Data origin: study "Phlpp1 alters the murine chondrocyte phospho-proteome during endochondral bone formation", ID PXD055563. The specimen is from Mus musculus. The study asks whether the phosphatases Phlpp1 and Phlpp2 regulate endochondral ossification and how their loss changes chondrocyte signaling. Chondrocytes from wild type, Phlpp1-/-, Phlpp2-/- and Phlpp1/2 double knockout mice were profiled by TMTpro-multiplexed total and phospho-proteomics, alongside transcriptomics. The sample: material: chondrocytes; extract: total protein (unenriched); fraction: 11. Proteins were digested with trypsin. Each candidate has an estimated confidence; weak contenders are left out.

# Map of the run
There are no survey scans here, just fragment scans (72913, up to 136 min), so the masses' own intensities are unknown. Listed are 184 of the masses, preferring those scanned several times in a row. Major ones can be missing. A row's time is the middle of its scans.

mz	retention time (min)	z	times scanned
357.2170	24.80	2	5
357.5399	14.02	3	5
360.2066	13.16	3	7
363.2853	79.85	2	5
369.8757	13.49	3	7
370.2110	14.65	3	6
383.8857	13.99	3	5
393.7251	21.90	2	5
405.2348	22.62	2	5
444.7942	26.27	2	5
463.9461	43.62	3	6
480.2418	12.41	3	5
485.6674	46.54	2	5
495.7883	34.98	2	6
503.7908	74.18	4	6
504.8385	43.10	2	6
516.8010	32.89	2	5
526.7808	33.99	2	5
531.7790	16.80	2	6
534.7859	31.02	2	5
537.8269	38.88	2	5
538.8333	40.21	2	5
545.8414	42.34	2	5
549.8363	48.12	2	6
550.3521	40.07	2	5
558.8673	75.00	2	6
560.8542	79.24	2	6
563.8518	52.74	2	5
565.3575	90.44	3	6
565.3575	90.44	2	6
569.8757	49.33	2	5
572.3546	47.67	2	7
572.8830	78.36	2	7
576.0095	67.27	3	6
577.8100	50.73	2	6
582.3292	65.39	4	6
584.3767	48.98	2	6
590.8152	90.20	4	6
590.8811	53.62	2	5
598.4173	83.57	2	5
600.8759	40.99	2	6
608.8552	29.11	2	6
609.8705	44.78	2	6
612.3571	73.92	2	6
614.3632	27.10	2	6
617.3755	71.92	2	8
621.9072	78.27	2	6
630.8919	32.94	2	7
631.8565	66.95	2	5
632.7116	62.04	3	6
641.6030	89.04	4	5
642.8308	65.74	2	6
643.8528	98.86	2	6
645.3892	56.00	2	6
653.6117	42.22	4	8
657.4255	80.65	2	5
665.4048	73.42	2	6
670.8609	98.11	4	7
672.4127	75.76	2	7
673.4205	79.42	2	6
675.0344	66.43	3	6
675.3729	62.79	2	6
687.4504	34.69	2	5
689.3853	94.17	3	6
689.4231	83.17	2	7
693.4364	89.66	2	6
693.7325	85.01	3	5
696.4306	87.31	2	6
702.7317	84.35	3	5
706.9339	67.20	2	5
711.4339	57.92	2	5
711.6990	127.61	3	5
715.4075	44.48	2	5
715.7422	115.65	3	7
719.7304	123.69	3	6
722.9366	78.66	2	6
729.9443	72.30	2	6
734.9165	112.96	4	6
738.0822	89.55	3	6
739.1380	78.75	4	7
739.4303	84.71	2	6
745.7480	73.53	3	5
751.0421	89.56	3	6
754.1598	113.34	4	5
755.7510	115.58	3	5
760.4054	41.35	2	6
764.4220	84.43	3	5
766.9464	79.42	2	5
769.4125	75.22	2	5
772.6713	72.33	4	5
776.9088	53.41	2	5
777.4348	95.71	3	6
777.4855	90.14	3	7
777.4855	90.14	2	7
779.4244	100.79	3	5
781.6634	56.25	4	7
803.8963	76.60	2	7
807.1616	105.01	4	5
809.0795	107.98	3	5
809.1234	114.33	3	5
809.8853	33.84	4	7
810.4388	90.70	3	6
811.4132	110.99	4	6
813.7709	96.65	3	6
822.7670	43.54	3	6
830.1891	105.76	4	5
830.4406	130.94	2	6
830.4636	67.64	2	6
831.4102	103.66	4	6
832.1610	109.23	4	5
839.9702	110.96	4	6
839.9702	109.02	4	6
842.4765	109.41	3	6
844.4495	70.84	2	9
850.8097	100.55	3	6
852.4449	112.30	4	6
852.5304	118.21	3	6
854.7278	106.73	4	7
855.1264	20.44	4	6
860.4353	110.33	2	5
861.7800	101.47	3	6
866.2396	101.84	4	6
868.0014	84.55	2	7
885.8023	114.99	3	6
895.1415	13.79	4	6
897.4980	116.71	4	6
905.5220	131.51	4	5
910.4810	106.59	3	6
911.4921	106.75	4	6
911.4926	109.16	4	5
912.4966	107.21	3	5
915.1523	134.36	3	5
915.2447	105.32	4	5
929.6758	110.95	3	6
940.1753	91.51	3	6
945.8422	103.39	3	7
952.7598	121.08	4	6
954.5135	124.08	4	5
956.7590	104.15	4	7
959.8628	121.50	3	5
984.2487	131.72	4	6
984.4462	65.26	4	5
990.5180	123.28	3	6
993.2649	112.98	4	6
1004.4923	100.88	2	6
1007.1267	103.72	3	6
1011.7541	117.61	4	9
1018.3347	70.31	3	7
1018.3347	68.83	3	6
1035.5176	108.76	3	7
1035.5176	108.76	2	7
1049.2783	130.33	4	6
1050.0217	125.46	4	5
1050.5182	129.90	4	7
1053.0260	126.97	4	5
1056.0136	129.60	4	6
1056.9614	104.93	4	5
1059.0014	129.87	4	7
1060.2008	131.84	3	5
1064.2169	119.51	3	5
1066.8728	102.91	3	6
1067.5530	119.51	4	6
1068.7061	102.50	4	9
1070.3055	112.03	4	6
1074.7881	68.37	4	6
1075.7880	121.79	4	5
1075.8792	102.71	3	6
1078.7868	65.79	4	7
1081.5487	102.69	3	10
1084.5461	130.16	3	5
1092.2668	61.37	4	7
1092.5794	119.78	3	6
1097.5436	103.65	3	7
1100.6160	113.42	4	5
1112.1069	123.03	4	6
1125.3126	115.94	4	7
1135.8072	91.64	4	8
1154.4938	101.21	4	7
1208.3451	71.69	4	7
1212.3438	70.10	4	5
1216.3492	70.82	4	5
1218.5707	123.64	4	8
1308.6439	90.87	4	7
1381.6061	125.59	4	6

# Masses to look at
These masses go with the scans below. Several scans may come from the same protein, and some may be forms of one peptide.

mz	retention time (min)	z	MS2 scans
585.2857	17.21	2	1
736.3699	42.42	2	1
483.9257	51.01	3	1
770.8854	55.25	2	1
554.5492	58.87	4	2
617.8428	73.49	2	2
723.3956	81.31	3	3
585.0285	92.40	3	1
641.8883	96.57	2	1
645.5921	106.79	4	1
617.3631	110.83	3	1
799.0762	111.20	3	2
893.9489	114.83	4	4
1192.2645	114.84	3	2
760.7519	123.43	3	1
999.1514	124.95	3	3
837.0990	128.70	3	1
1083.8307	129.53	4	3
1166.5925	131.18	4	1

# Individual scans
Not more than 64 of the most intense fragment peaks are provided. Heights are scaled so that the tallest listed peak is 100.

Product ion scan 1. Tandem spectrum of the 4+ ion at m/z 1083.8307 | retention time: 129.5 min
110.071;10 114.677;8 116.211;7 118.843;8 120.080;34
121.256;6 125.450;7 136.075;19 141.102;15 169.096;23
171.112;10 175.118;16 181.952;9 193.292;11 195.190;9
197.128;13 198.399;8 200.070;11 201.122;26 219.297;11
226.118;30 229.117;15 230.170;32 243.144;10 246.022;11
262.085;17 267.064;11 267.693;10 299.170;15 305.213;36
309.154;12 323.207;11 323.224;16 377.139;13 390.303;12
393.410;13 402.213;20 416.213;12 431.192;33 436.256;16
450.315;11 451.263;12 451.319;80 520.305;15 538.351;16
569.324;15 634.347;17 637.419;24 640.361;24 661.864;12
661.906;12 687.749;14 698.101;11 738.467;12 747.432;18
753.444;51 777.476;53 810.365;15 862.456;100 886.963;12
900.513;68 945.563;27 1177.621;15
Peptide candidates:
1. [TMTpro]-SQNLDPFADLSDLSSSLQGLPAGLPAGGFVGAPAPTQK[TMTpro] | uncertain
Source protein: Cyclin-G-associated kinase (Gak, Q99KY4), if the peptide is right
Assigned peaks:
imm F 120.080
PAG internal 226.118
LQG internal 299.170
tag ion 305.213
SSLQ internal 416.213
DPFA internal 431.192
PAGLP internal 436.256
y1 451.319
b2 520.305
b3 634.347
b4 747.432
y4 777.476
b5 862.456
y6 945.563
b8 1177.621

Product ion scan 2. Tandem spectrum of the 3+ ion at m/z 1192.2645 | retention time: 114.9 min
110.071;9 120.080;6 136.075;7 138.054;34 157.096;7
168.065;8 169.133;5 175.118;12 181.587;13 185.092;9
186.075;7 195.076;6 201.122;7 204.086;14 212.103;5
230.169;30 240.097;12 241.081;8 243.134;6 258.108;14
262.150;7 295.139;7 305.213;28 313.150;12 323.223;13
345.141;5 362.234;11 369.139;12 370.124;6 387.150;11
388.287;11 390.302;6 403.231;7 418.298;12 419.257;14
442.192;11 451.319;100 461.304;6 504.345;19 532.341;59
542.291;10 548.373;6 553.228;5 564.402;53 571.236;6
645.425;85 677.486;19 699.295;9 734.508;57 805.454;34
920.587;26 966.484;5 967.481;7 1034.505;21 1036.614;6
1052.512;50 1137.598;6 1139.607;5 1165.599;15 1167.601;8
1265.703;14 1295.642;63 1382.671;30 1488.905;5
Peptide candidates:
1. [TMTpro]-GGLIC[Carbamidomethyl]C[Carbamidomethyl]SIESPSQEEQEVETDWGLLK[TMTpro] via the M+2 peak | secure
Source protein: Calpain-6 (Capn6, O35646)
Assigned peaks:
SP-CO internal 157.096
SP internal 185.092
SI internal 201.122
QE-H2O internal 240.097
IE internal 243.134
QE internal 258.108
PSQ-H2O internal 295.139
tag ion 305.213
PSQ internal 313.150
SQE internal 345.141
b1 362.234
QEE-H2O internal 369.139
QEE internal 387.150
b2 419.257
PSQE internal 442.192
y1 451.319
a3 504.345
b3 532.341
y2 564.402
PSQEE internal 571.236
b4 645.425
y3 677.486
PSQEEQ internal 699.295
y4 734.508
b5 805.454
y5 920.587
b7-H2O 1034.505
b7 1052.512
a8 1137.598
b8 1165.599
y8 1265.703
y20-H2O(2+) 1295.642

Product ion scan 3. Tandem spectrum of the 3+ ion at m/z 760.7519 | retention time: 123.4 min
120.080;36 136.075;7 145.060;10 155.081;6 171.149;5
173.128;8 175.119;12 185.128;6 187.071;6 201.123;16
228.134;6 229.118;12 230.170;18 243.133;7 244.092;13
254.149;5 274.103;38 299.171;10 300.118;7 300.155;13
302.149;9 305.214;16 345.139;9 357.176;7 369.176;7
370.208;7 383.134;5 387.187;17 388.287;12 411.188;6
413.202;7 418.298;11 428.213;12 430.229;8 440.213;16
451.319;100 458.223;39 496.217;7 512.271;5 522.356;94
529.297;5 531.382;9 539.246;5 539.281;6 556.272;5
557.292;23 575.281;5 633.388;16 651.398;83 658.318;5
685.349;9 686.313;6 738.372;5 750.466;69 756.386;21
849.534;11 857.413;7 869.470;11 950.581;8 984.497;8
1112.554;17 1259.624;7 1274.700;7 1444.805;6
Peptide candidates:
1. SGELAVQALDQFATVVEAK[TMTpro] | secure
Source protein: Very long-chain specific acyl-CoA dehydrogenase, mitochondrial (Acadvl, P50544)
Assigned peaks:
imm F 120.080
b2 145.060
TV-CO internal 173.128
LA internal 185.128
GE internal 187.071
TV internal 201.123
VQ internal 228.134
LD internal 229.118
EL internal 243.133
DQ internal 244.092
b3 274.103
AVQ internal 299.171
GEL internal 300.155
tag ion 305.214
LDQ internal 357.176
b4-H2O 369.176
AVQA internal 370.208
b4 387.187
QALD internal 428.213
a5 430.229
b5-H2O 440.213
y1 451.319
b5 458.223
y2 522.356
a6 529.297
b6-H2O 539.281
b6 557.292
y3-H2O 633.388
y3 651.398
b7 685.349
b8-H2O 738.372
y4 750.466
b8 756.386
y5 849.534
b9 869.470
y6 950.581
b10 984.497
b11 1112.554
b12 1259.624

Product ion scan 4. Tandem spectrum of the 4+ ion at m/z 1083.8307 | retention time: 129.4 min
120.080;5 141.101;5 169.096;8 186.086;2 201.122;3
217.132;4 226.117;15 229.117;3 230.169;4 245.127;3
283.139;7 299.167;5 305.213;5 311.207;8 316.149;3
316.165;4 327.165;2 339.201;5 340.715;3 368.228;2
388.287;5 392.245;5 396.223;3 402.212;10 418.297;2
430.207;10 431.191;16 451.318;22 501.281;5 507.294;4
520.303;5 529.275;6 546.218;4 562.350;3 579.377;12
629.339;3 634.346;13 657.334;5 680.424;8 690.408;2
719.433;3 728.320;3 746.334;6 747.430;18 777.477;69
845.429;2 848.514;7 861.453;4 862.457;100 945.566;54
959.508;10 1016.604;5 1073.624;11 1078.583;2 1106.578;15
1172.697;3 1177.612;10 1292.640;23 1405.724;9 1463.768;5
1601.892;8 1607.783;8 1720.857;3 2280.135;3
Peptide candidates:
1. [TMTpro]-SQNLDPFADLSDLSSSLQGLPAGLPAGGFVGAPAPTQK[TMTpro] | secure
Source protein: Cyclin-G-associated kinase (Gak, Q99KY4)
Assigned peaks:
imm F 120.080
PA-CO internal 141.101
PA internal 169.096
QG internal 186.086
LS internal 201.122
PF-CO internal 217.132
PAG internal 226.117
LD internal 229.117
PF internal 245.127
PAGG internal 283.139
tag ion 305.213
DLS internal 316.149
PFA internal 316.165
PTQ internal 327.165
GLPA internal 339.201
y3(2+) 340.715
b1 392.245
QGLP internal 396.223
PAGGF internal 430.207
DPFA internal 431.191
y1 451.318
PAGLPA internal 507.294
b2 520.303
PAGGFV internal 529.275
y2-NH3 562.350
y2 579.377
b3 634.346
y3 680.424
a4 719.433
b4 747.430
y4 777.477
b5-NH3 845.429
y5 848.514
b5 862.457
y6 945.566
b6 959.508
y7 1016.604
y8 1073.624
a7 1078.583
b7 1106.578
y9 1172.697
b8 1177.612
b9 1292.640
b10 1405.724
y14 1601.892
b12 1607.783
b13 1720.857
b19 2280.135

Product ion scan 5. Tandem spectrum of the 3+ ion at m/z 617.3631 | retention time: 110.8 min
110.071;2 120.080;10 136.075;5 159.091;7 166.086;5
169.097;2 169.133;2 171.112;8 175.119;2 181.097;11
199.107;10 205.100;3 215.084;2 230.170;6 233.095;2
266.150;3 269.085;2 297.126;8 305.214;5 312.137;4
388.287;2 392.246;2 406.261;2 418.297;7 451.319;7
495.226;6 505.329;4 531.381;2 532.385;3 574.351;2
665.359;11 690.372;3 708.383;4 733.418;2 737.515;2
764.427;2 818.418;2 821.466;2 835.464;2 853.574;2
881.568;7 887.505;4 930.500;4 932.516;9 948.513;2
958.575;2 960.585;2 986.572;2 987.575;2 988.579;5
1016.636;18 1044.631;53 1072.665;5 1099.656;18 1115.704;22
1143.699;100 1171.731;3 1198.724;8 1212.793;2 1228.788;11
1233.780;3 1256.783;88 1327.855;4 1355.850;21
Peptide candidates:
1. [TMTpro]-K[TMTpro]GSYVLVPTMF | secure
Source protein: Calpain-6 (Capn6, O35646)
Assigned peaks:
imm F 120.080
imm Y 136.075
y1 166.086
PT-CO internal 171.112
PT-H2O internal 181.097
PT internal 199.107
TM-CO internal 205.100
TM-H2O internal 215.084
TM internal 233.095
y2 297.126
tag ion 305.214
y4 495.226
b1 737.515
a3 853.574
b3 881.568
a4 1016.636
b4 1044.631
a5 1115.704
b5 1143.699
a6 1228.788
b6 1256.783
a7 1327.855
b7 1355.850

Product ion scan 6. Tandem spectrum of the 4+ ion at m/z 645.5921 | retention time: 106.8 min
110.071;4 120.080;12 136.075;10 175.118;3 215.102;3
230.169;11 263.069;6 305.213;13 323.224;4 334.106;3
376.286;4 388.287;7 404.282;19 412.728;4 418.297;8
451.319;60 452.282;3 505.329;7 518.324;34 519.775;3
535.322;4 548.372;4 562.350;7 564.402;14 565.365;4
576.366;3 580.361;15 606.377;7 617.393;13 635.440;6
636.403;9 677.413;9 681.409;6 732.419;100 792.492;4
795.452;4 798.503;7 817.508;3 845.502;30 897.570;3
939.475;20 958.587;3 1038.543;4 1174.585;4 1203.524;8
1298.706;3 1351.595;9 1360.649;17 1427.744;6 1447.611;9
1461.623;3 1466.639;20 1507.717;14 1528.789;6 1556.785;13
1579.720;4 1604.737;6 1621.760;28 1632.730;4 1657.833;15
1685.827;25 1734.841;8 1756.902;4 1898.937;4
Peptide candidates:
1. [TMTpro]-VNVDIINFGEEEVNTEK[TMTpro] + a sodium ion in place of a proton (+21.982 Da) (site open) | probable
Source protein: 26S proteasome non-ATPase regulatory subunit 4 (Psmd4, O35226)
Assigned peaks:
imm F 120.080
VD internal 215.102
tag ion 305.213
a1 376.286
b1 404.282
y1 451.319
b2 518.324
y2-H2O 562.350
y2 580.361
b3 617.393
y3 681.409
b4 732.419
y4 795.452
a5 817.508
b5 845.502
b6 958.587
y9 1360.649
b10 1427.744
y10 1507.717
a11 1528.789
b11 1556.785
y11-NH3 1604.737
y11 1621.760
a12 1657.833
b12 1685.827
y12 1734.841
b14 1898.937

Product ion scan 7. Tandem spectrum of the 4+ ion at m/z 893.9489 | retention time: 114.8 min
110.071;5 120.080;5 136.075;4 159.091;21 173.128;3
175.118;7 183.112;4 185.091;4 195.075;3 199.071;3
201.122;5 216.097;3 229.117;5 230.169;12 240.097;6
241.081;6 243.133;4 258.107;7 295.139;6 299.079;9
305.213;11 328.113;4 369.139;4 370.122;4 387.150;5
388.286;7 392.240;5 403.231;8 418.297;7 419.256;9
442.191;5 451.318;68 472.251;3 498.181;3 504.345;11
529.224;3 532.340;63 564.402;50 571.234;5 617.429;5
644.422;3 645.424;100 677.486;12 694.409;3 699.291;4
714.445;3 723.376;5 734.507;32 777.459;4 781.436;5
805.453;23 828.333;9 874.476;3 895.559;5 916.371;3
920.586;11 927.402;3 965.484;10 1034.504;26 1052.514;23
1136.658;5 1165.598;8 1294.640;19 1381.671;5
Peptide candidates:
1. [TMTpro]-GGLIC[Carbamidomethyl]C[Carbamidomethyl]SIESPSQEEQEVETDWGLLK[TMTpro] | secure
Source protein: Calpain-6 (Capn6, O35646)
Assigned peaks:
imm W 159.091
SI-CO internal 173.128
SI-H2O internal 183.112
SP internal 185.091
SI internal 201.122
SQ internal 216.097
EV internal 229.117
QE-H2O internal 240.097
IE internal 243.133
QE internal 258.107
tag ion 305.213
QEE-H2O internal 369.139
QEE internal 387.150
b2 419.256
PSQE internal 442.191
y1 451.318
a3 504.345
b3 532.340
y2 564.402
PSQEE internal 571.234
a4 617.429
b4 645.424
y3 677.486
PSQEEQ internal 699.291
y4 734.507
a5 777.459
b5 805.453
y5 920.586
b6 965.484
b7-H2O 1034.504
b7 1052.514
y7 1136.658
b8 1165.598
b9 1294.640
b10 1381.671

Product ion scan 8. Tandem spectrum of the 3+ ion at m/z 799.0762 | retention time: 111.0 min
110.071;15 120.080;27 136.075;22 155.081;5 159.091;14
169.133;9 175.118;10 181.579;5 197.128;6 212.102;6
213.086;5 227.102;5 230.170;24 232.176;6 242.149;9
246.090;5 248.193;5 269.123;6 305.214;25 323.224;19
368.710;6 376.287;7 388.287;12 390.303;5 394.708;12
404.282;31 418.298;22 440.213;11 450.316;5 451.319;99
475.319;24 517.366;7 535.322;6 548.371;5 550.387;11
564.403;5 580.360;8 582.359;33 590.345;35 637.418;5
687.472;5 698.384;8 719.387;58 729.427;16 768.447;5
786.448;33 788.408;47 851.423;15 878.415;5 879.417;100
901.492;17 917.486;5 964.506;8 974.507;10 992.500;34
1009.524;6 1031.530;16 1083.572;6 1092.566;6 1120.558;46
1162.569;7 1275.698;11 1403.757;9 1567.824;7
Peptide candidates:
1. [TMTpro]-VADEC[Carbamidomethyl]IQIMGGMGFMK[TMTpro] | secure
Source protein: Very long-chain specific acyl-CoA dehydrogenase, mitochondrial (Acadvl, P50544)
Assigned peaks:
imm F 120.080
IQ internal 242.149
MGG internal 246.090
tag ion 305.214
a1 376.287
b1 404.282
y1 451.319
b2 475.319
y2 582.359
b3 590.345
b4 719.387
y3 729.427
y4 786.448
a5 851.423
b5 879.417
y5 917.486
a6 964.506
y6 974.507
b6 992.500
y7 1031.530
a7 1092.566
b7 1120.558
y8 1162.569

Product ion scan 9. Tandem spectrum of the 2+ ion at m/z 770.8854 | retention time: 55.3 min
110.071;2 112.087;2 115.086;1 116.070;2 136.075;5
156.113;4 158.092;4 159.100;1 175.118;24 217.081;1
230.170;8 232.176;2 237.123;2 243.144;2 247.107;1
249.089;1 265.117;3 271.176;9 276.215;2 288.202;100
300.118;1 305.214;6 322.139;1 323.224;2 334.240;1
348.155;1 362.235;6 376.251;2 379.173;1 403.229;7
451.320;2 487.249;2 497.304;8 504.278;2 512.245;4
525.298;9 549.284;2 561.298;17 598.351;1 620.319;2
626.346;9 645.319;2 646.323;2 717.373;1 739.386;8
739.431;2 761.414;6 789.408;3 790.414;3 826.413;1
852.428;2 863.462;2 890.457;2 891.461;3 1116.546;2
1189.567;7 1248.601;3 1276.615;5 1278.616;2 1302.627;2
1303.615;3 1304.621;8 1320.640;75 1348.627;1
Peptide candidates:
1. [TMTpro]-GYTYTM[Oxidation]TDIR | secure
Source protein: Calpain-6 (Capn6, O35646)
Assigned peaks:
imm R-NH3 112.087
imm Y 136.075
y1-NH3 158.092
y1 175.118
TD internal 217.081
YT-CO internal 237.123
YT-H2O internal 247.107
TM[Oxidation] internal 249.089
YT internal 265.117
y2-NH3 271.176
y2 288.202
tag ion 305.214
a1 334.240
b1 362.235
y3 403.229
y4-NH3 487.249
a2 497.304
y4 504.278
b2 525.298
a3 598.351
b3 626.346
a4 761.414
b4 789.408
b5 890.457
b8-CH4SO 1189.567
b9-H2O 1348.627

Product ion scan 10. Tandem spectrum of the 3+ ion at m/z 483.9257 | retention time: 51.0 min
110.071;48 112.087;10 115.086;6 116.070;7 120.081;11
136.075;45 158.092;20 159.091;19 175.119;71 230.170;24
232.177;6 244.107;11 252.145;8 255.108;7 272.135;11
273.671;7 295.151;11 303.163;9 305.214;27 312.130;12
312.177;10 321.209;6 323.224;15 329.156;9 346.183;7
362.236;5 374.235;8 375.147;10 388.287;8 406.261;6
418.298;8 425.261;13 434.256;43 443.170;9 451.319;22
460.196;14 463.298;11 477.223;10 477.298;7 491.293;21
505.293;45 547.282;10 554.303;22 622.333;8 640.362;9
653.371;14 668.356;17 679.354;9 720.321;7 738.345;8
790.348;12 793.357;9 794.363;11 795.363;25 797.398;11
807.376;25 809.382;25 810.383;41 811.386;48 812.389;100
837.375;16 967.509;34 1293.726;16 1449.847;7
Peptide candidates:
1. [TMTpro]-EAYEVEIHR | secure
Source protein: Protein O-linked-mannose beta-1,2-N-acetylglucosaminyltransferase 1 (Pomgnt1, Q91X88)
Assigned peaks:
imm H 110.071
imm R-NH3 112.087
imm Y 136.075
y1-NH3 158.092
y1 175.119
y2-NH3 295.151
tag ion 305.214
y2 312.177
a1 406.261
y3 425.261
b1 434.256
a2 477.298
b2 505.293
y4 554.303
a3 640.362
y5 653.371
b3 668.356
b4 797.398

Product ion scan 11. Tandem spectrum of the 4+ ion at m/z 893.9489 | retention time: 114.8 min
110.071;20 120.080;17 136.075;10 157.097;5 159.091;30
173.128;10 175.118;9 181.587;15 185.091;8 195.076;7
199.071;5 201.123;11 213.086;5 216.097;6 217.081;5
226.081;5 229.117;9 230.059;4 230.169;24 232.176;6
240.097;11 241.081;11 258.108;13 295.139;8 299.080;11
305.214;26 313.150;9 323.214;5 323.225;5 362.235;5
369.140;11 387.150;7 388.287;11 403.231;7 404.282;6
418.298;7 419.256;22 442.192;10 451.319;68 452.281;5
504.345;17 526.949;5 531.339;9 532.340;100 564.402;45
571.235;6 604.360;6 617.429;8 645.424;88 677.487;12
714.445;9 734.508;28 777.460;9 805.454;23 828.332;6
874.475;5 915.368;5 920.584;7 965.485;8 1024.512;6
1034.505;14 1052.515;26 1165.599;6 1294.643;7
The same precursor as scan 7 and at about the same time. The peaks in common include scan 7's b7, b8, b9, y1, y2, y3, y4 and y5.
Peptide candidates:
1. [TMTpro]-GGLIC[Carbamidomethyl]C[Carbamidomethyl]SIESPSQEEQEVETDWGLLK[TMTpro] | secure
Source protein: Calpain-6 (Capn6, O35646)
Assigned peaks:
SP-CO internal 157.097
imm W 159.091
SI-CO internal 173.128
SP internal 185.091
ES-H2O internal 199.071
SI internal 201.123
SQ internal 216.097
ES internal 217.081
EV internal 229.117
QE-H2O internal 240.097
QE internal 258.108
PSQ-H2O internal 295.139
tag ion 305.214
PSQ internal 313.150
b1 362.235
QEE-H2O internal 369.140
QEE internal 387.150
b2 419.256
PSQE internal 442.192
y1 451.319
y5-NH3(2+) 452.281
a3 504.345
b3 532.340
y2 564.402
PSQEE internal 571.235
a4 617.429
b4 645.424
y3 677.487
y4 734.508
a5 777.460
b5 805.454
y5 920.584
b6 965.485
b7-H2O 1034.505
b7 1052.515
b8 1165.599
b9 1294.643

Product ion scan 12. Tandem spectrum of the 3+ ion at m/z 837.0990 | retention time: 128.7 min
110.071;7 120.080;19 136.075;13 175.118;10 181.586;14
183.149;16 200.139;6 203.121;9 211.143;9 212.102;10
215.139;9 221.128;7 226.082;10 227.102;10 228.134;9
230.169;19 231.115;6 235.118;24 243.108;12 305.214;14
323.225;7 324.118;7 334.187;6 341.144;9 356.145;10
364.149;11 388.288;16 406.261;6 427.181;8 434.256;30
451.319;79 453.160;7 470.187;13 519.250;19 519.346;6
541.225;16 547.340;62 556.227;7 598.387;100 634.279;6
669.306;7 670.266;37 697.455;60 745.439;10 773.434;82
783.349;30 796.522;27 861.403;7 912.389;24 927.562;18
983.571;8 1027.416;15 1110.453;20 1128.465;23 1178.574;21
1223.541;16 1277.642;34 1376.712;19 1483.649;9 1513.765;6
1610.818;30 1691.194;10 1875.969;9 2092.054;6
Peptide candidates:
1. NPEEAELEDTLNQVMVVFK[TMTpro] | secure
Source protein: Cullin-1 (Cul1, Q9WTX6)
Assigned peaks:
imm F 120.080
LN-CO internal 200.139
VM-CO internal 203.121
b2 212.102
TL internal 215.139
PE internal 227.102
LN internal 228.134
VM internal 231.115
NQ internal 243.108
tag ion 305.214
b3-NH3 324.118
b3 341.144
PEE internal 356.145
PEEA internal 427.181
y1 451.319
b4-NH3 453.160
b4 470.187
b5 541.225
PEEAE internal 556.227
y2 598.387
PEEAEL internal 669.306
b6 670.266
y3 697.455
b7 783.349
y4 796.522
b8 912.389
y5 927.562
b9 1027.416
b10-H2O 1110.453
b10 1128.465
b11-H2O 1223.541
b13 1483.649

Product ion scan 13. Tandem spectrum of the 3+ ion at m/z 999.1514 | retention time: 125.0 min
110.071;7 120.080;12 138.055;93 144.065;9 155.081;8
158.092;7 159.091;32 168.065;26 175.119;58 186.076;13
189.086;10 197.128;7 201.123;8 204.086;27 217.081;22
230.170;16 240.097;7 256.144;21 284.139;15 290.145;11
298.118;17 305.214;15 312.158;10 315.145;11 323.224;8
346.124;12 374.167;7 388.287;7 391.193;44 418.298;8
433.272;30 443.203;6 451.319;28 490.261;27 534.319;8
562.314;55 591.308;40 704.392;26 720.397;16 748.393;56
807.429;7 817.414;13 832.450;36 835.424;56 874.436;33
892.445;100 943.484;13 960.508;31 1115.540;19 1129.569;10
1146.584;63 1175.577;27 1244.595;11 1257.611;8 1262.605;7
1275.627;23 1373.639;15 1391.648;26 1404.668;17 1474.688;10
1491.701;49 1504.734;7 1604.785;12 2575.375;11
Peptide candidates:
1. [TMTpro]-QEWSGPWSEISEEWQQLTVTDR | secure
Source protein: Calpain-6 (Capn6, O35646)
Assigned peaks:
GP internal 155.081
y1-NH3 158.092
imm W 159.091
y1 175.119
SE-CO internal 189.086
IS internal 201.123
SE internal 217.081
PW-CO internal 256.144
PW internal 284.139
y2 290.145
tag ion 305.214
WQ internal 315.145
SEE internal 346.124
y3-NH3 374.167
y3 391.193
b1 433.272
WQQ internal 443.203
y4 490.261
a2 534.319
b2 562.314
y5 591.308
y6 704.392
a3 720.397
b3 748.393
a4 807.429
b4-H2O 817.414
y7 832.450
b4 835.424
b5-H2O 874.436
b5 892.445
y8-NH3 943.484
y8 960.508
y9-NH3 1129.569
y9 1146.584
b7 1175.577
b8-H2O 1244.595
y10-H2O 1257.611
b8 1262.605
y10 1275.627
b9-H2O 1373.639
b9 1391.648
y11 1404.668
y12-NH3 1474.688
y12 1491.701
b10 1504.734
y13 1604.785

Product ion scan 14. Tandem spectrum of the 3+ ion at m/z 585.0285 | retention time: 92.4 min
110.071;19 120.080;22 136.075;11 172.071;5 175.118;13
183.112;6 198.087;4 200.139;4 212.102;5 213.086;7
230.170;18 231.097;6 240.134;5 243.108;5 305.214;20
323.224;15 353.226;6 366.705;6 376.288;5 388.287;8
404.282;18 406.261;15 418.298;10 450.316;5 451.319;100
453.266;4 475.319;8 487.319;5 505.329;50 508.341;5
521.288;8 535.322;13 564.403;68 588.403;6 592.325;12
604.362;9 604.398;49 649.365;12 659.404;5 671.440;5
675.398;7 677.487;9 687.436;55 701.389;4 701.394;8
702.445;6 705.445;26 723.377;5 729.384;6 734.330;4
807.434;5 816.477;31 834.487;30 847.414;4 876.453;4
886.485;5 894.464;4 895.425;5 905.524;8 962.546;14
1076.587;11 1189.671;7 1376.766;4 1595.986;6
Peptide candidates:
1. [TMTpro]-TVVTEAGNLLK[TMTpro] | secure
Source protein: Prosaposin (Psap, Q61207)
Assigned peaks:
GN internal 172.071
TE-H2O internal 213.086
TE internal 231.097
AGN internal 243.108
tag ion 305.214
b1 406.261
y1 451.319
b2-H2O 487.319
b2 505.329
y2 564.403
b3 604.398
y3 677.487
b4-H2O 687.436
b4 705.445
b5-H2O 816.477
b5 834.487
b6 905.524
b7 962.546
b8 1076.587
b9 1189.671

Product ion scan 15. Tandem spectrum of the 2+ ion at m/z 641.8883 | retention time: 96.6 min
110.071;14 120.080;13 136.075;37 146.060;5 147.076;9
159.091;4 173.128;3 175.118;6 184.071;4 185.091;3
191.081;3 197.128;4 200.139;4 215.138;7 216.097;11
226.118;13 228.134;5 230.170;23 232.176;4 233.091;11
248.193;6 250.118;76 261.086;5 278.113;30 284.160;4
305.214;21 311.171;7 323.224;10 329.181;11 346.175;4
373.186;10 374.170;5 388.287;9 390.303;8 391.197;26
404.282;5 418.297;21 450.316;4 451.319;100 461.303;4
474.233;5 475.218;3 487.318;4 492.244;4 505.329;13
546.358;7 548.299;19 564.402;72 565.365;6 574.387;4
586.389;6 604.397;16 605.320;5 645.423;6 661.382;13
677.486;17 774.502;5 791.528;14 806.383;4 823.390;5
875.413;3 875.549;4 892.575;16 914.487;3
Peptide candidates:
1. NYLTNLLK[TMTpro] | secure
Source protein: Cullin-1 (Cul1, Q9WTX6)
Assigned peaks:
imm Y 136.075
LT-H2O internal 197.128
NL-CO internal 200.139
LT internal 215.138
TN internal 216.097
NL internal 228.134
a2 250.118
b2-NH3 261.086
b2 278.113
tag ion 305.214
LTN-H2O internal 311.171
LTN internal 329.181
b3-H2O 373.186
b3-NH3 374.170
b3 391.197
y1 451.319
b4-H2O 474.233
b4-NH3 475.218
b4 492.244
y2 564.402
y3 677.486
y4-NH3 774.502
y4 791.528
y5-NH3 875.549
y5 892.575

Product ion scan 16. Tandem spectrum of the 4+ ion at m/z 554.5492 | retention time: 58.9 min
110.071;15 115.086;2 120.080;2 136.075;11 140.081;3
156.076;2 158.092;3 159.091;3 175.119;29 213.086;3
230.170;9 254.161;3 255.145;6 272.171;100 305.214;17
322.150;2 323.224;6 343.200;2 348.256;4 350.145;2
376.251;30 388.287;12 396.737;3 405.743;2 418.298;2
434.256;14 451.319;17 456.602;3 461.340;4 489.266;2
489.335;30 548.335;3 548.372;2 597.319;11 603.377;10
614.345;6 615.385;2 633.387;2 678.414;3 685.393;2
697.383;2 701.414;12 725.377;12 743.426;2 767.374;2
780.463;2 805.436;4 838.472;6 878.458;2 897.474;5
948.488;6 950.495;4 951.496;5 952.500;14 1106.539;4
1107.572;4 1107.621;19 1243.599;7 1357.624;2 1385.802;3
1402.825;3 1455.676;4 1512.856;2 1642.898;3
Peptide candidates:
1. [TMTpro]-AIPN[Deamidated]HK[TMTpro]DQEWDPR | secure
Source protein: Calpain-6 (Capn6, O35646)
Assigned peaks:
imm H 110.071
y1-NH3 158.092
imm W 159.091
y1 175.119
PN[Deamidated] internal 213.086
y2-H2O 254.161
y2-NH3 255.145
y2 272.171
tag ion 305.214
a1 348.256
PN[Deamidated]H internal 350.145
b1 376.251
a2 461.340
b2 489.335
K[TMTpro]D internal 548.335
N[Deamidated]HK[TMTpro] internal 685.393
b4 701.414
K[TMTpro]DQE internal 805.436
b5 838.472
PN[Deamidated]HK[TMTpro]D internal 897.474
b7 1385.802
b9 1642.898

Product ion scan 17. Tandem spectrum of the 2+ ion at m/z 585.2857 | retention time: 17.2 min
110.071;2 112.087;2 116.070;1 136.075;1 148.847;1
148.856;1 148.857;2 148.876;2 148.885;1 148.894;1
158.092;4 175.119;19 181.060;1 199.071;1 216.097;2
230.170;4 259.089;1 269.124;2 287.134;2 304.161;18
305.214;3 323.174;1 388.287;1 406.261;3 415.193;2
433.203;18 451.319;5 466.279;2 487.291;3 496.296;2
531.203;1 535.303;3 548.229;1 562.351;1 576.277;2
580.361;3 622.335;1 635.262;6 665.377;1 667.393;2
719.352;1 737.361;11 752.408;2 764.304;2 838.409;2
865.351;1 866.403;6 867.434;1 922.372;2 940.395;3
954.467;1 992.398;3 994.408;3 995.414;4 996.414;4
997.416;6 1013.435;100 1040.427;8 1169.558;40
Peptide candidates:
1. [TMTpro]-TESDEER | secure
Source protein: 1-phosphatidylinositol 3-phosphate 5-kinase (Pikfyve, Q9Z1T6)
Assigned peaks:
imm R-NH3 112.087
y1-NH3 158.092
y1 175.119
y2-NH3 287.134
y2 304.161
tag ion 305.214
b1 406.261
y3-H2O 415.193
y3 433.203
y4-NH3 531.203
b2 535.303
y4 548.229
precursor-H2O(2+) 576.277
b3 622.335
y5 635.262
b4-H2O 719.352
b4 737.361
y6 764.304
a5 838.409
b5 866.403
precursor 1169.558

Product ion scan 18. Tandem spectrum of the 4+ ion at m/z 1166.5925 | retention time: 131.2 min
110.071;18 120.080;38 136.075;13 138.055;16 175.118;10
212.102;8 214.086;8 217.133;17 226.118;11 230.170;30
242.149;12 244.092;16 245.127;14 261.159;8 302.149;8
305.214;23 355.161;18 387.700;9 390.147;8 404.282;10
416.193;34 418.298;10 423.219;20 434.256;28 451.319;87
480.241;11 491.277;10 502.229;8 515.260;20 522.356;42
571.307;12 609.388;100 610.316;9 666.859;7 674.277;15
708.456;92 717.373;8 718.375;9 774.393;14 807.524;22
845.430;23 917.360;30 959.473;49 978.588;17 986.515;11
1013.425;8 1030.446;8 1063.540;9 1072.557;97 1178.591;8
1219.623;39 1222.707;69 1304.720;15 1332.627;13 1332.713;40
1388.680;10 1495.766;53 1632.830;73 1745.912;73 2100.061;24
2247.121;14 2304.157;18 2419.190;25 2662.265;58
Peptide candidates:
1. [TMTpro]-EGPEGANLFIYHLPQEFGDQDLLQMFM[Oxidation]PFGNVVSAK[TMTpro] | uncertain
2. [TMTpro]-EGPEGANLFIYHLPQEFGDQDLLQM[Oxidation]FMPFGNVVSAK[TMTpro] | uncertain
The site of the modification is ambiguous.
Source protein: CUGBP Elav-like family member 1 (Celf1, P28659)
Assigned peaks for the leading candidate:
imm H 110.071
imm F 120.080
imm Y 136.075
PF-CO internal 217.133
PQ internal 226.118
LQ internal 242.149
DQ internal 244.092
PF internal 245.127
LF internal 261.159
PFG internal 302.149
tag ion 305.214
PQE internal 355.161
PFGN internal 416.193
b1 434.256
y1 451.319
b2 491.277
PQEF internal 502.229
PFGNV internal 515.260
y2 522.356
y3 609.388
PQEFGD internal 674.277
y4 708.456
b4 717.373
b5 774.393
y5 807.524
b6 845.430
b7 959.473
y7 978.588
b8 1072.557
b9 1219.623
y9 1222.707
a10 1304.720
b10 1332.713
b11 1495.766
b12 1632.830
b13 1745.912
b16 2100.061
b17 2247.121
b18 2304.157
b19 2419.190
b21 2662.265

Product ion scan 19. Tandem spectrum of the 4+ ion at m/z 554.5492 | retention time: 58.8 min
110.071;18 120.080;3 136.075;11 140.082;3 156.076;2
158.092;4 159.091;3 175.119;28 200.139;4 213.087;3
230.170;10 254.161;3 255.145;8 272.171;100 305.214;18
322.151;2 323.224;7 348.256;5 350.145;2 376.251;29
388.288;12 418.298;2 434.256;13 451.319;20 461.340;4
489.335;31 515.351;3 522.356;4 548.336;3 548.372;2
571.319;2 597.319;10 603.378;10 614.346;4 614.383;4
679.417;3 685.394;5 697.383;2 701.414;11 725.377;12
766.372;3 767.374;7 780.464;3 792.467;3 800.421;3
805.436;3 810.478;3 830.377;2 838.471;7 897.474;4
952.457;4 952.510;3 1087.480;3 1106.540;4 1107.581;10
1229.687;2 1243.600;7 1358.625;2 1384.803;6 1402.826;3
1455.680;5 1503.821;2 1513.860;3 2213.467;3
Same precursor as scan 16 and at about the same time. Recurring here: scan 16's b1, b2, b4, b5, y1 and y2.
Peptide candidates:
1. [TMTpro]-AIPN[Deamidated]HK[TMTpro]DQEWDPR | secure
Source protein: Calpain-6 (Capn6, O35646)
Assigned peaks:
imm H 110.071
y1-NH3 158.092
imm W 159.091
y1 175.119
PN[Deamidated] internal 213.087
y2-H2O 254.161
y2-NH3 255.145
y2 272.171
tag ion 305.214
a1 348.256
PN[Deamidated]H internal 350.145
b1 376.251
a2 461.340
b2 489.335
K[TMTpro]D internal 548.336
N[Deamidated]HK[TMTpro] internal 685.394
b4 701.414
N[Deamidated]HK[TMTpro]D internal 800.421
K[TMTpro]DQE internal 805.436
a5 810.478
y6 830.377
b5 838.471
PN[Deamidated]HK[TMTpro]D internal 897.474
b8 1513.860

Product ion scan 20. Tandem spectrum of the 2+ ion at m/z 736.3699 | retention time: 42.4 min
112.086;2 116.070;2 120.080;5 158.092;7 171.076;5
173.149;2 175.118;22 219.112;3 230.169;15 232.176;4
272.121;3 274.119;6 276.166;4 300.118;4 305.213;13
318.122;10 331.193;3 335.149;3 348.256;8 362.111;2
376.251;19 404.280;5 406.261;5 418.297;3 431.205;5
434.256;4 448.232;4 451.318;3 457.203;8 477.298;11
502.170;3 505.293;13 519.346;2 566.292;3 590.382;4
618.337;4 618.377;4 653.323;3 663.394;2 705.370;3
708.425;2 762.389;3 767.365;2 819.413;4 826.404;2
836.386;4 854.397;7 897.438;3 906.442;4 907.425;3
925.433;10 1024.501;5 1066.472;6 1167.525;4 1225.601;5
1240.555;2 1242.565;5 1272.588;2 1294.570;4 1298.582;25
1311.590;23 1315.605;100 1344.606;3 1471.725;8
Peptide candidates:
1. [TMTpro]-TC[Carbamidomethyl]SGGSAVLC[Carbamidomethyl]R | secure
Source protein: Prosaposin (Psap, Q61207)
Assigned peaks:
imm R-NH3 112.086
y1-NH3 158.092
y1 175.118
tag ion 305.213
y2-NH3 318.122
y2 335.149
C[Carbamidomethyl]SGG internal 362.111
b1 406.261
y3-NH3 431.205
y3 448.232
b2 566.292
y5 618.337
b3 653.323
y6 705.370
y7 762.389
b5 767.365
y8 819.413
a6 826.404
b6-H2O 836.386
b6 854.397
a7 897.438
y9 906.442
b7-H2O 907.425
b7 925.433
b8 1024.501
y10 1066.472
precursor 1471.725

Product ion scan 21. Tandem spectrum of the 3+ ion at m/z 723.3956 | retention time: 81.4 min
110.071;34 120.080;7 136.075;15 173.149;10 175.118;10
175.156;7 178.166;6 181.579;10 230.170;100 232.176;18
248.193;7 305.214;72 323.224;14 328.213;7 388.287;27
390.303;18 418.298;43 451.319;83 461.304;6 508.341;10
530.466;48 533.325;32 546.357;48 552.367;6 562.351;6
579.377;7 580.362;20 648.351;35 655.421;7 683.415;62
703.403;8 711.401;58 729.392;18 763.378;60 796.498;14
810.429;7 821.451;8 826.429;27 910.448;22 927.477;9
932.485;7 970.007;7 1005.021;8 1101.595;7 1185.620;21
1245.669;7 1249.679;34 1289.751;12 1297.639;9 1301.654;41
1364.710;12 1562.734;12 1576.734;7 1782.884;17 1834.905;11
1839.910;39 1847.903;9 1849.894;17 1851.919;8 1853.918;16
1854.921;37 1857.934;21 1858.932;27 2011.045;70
Peptide candidates:
1. [TMTpro]-LDDDFK[TMTpro]DMEK[TMTpro] | secure
Source protein: Endophilin-A2 (Sh3gl1, Q62419)
Assigned peaks:
imm F 120.080
tag ion 305.214
a1 390.303
b1 418.298
y1 451.319
b2 533.325
y2-H2O 562.351
y2 580.362
b3 648.351
y6(2+) 703.403
y3 711.401
b7(2+) 729.392
b4 763.378
DDFK[TMTpro] internal 810.429
y4 826.429
b5 910.448

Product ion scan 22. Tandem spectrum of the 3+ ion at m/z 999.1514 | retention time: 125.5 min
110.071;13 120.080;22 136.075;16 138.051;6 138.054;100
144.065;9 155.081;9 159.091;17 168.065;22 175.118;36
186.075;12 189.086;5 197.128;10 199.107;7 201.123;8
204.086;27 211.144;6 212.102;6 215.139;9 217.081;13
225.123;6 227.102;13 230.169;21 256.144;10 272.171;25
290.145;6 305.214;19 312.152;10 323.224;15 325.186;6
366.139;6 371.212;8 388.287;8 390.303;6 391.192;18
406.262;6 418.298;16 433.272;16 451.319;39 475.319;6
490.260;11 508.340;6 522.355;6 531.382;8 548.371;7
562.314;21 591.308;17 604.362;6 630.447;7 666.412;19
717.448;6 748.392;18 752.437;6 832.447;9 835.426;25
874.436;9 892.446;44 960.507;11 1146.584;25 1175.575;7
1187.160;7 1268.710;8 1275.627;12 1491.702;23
The same precursor as scan 13. Recurring here: that scan's y3, y4, y5, y7, y8, y9, y10 and y12.
Peptide candidates:
1. [TMTpro]-QEWSGPWSEISEEWQQLTVTDR | secure
Source protein: Calpain-6 (Capn6, O35646)
Assigned peaks:
imm W 159.091
y1 175.118
y2 290.145
tag ion 305.214
y3 391.192
b1 433.272
y4 490.260
b2 562.314
y5 591.308
b3 748.392
y7 832.447
b4 835.426
b5-H2O 874.436
b5 892.446
y8 960.507
y9 1146.584
b7 1175.575
y10 1275.627
y12 1491.702

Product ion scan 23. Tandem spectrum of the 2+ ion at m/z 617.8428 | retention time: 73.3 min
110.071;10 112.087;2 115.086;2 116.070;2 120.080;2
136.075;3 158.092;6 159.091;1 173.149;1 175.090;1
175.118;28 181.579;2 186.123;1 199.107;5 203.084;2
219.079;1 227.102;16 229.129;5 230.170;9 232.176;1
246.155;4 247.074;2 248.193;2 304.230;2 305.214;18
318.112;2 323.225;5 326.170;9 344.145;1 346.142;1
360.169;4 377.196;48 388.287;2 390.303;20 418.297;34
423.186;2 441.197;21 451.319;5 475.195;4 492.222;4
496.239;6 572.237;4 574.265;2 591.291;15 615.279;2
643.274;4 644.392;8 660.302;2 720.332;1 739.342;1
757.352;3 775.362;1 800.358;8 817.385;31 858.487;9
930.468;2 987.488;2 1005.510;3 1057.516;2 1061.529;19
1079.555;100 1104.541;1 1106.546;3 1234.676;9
Peptide candidates:
1. [TMTpro]-IPEVDMAR | secure
Source protein: Prosaposin (Psap, Q61207)
Assigned peaks:
imm R-NH3 112.087
y1-NH3 158.092
MA-CO internal 175.090
y1 175.118
PE-CO internal 199.107
MA internal 203.084
DM-CO internal 219.079
PE internal 227.102
y2-NH3 229.129
y2 246.155
DM internal 247.074
tag ion 305.214
DMA internal 318.112
PEV internal 326.170
EVD internal 344.145
VDM internal 346.142
y3-NH3 360.169
y3 377.196
a1 390.303
b1 418.297
PEVD internal 441.197
y4-NH3 475.195
y4 492.222
PEVDM internal 572.237
y5-NH3 574.265
y5 591.291
PEVDMA internal 643.274
b3 644.392
y6 720.332
y7-NH3 800.358
y7 817.385
b5 858.487
precursor 1234.676

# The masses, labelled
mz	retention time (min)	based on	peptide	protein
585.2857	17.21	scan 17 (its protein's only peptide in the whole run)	[TMTpro]-TESDEER	Pikfyve (rests on one peptide)
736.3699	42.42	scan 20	[TMTpro]-TC[Carbamidomethyl]SGGSAVLC[Carbamidomethyl]R	Psap
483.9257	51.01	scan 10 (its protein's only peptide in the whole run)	[TMTpro]-EAYEVEIHR	Pomgnt1 (rests on one peptide)
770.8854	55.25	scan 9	[TMTpro]-GYTYTM[Oxidation]TDIR	Capn6
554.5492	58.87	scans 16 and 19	[TMTpro]-AIPN[Deamidated]HK[TMTpro]DQEWDPR	Capn6
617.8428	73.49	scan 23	[TMTpro]-IPEVDMAR	Psap
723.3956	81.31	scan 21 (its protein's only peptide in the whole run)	[TMTpro]-LDDDFK[TMTpro]DMEK[TMTpro]	Sh3gl1 (rests on one peptide)
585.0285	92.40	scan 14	[TMTpro]-TVVTEAGNLLK[TMTpro]	Psap
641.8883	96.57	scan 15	NYLTNLLK[TMTpro]	Cul1
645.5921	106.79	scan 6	[TMTpro]-VNVDIINFGEEEVNTEK[TMTpro] + a sodium ion in place of a proton (+21.982 Da) (site open)	Psmd4
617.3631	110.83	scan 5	[TMTpro]-K[TMTpro]GSYVLVPTMF	Capn6
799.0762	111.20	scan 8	[TMTpro]-VADEC[Carbamidomethyl]IQIMGGMGFMK[TMTpro]	Acadvl
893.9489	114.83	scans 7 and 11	[TMTpro]-GGLIC[Carbamidomethyl]C[Carbamidomethyl]SIESPSQEEQEVETDWGLLK[TMTpro]	Capn6
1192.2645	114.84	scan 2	[TMTpro]-GGLIC[Carbamidomethyl]C[Carbamidomethyl]SIESPSQEEQEVETDWGLLK[TMTpro] via the M+2 peak	Capn6
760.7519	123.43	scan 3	SGELAVQALDQFATVVEAK[TMTpro]	Acadvl
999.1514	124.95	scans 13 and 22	[TMTpro]-QEWSGPWSEISEEWQQLTVTDR	Capn6
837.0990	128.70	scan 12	NPEEAELEDTLNQVMVVFK[TMTpro]	Cul1
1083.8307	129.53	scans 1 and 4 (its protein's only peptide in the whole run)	[TMTpro]-SQNLDPFADLSDLSSSLQGLPAGLPAGGFVGAPAPTQK[TMTpro]	Gak (rests on one peptide)
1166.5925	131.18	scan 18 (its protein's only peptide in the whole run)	[TMTpro]-EGPEGANLFIYHLPQEFGDQDLLQMFM[Oxidation]PFGNVVSAK[TMTpro] (site uncertain)	Celf1 (rests on one peptide)

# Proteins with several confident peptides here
- Scans 2, 5, 7, 9, 11, 13, 16, 19 and 22: 5 peptides of Calpain-6 (Capn6, O35646). These scans cover residues 100-112, 225-260, 289-310 and 464-474 of its 641 residues.
- Scans 3 and 8: 2 peptides of Very long-chain specific acyl-CoA dehydrogenase, mitochondrial (Acadvl, P50544). These scans cover residues 430-445 and 533-551 of its 656 residues.
- Scans 12 and 15: 2 peptides of Cullin-1 (Cul1, Q9WTX6). These scans cover residues 98-105 and 436-454 of its 776 residues.
- Scans 14, 20 and 23: 3 peptides of Prosaposin (Psap, Q61207). These scans cover residues 24-34, 68-78 and 158-165 of its 557 residues.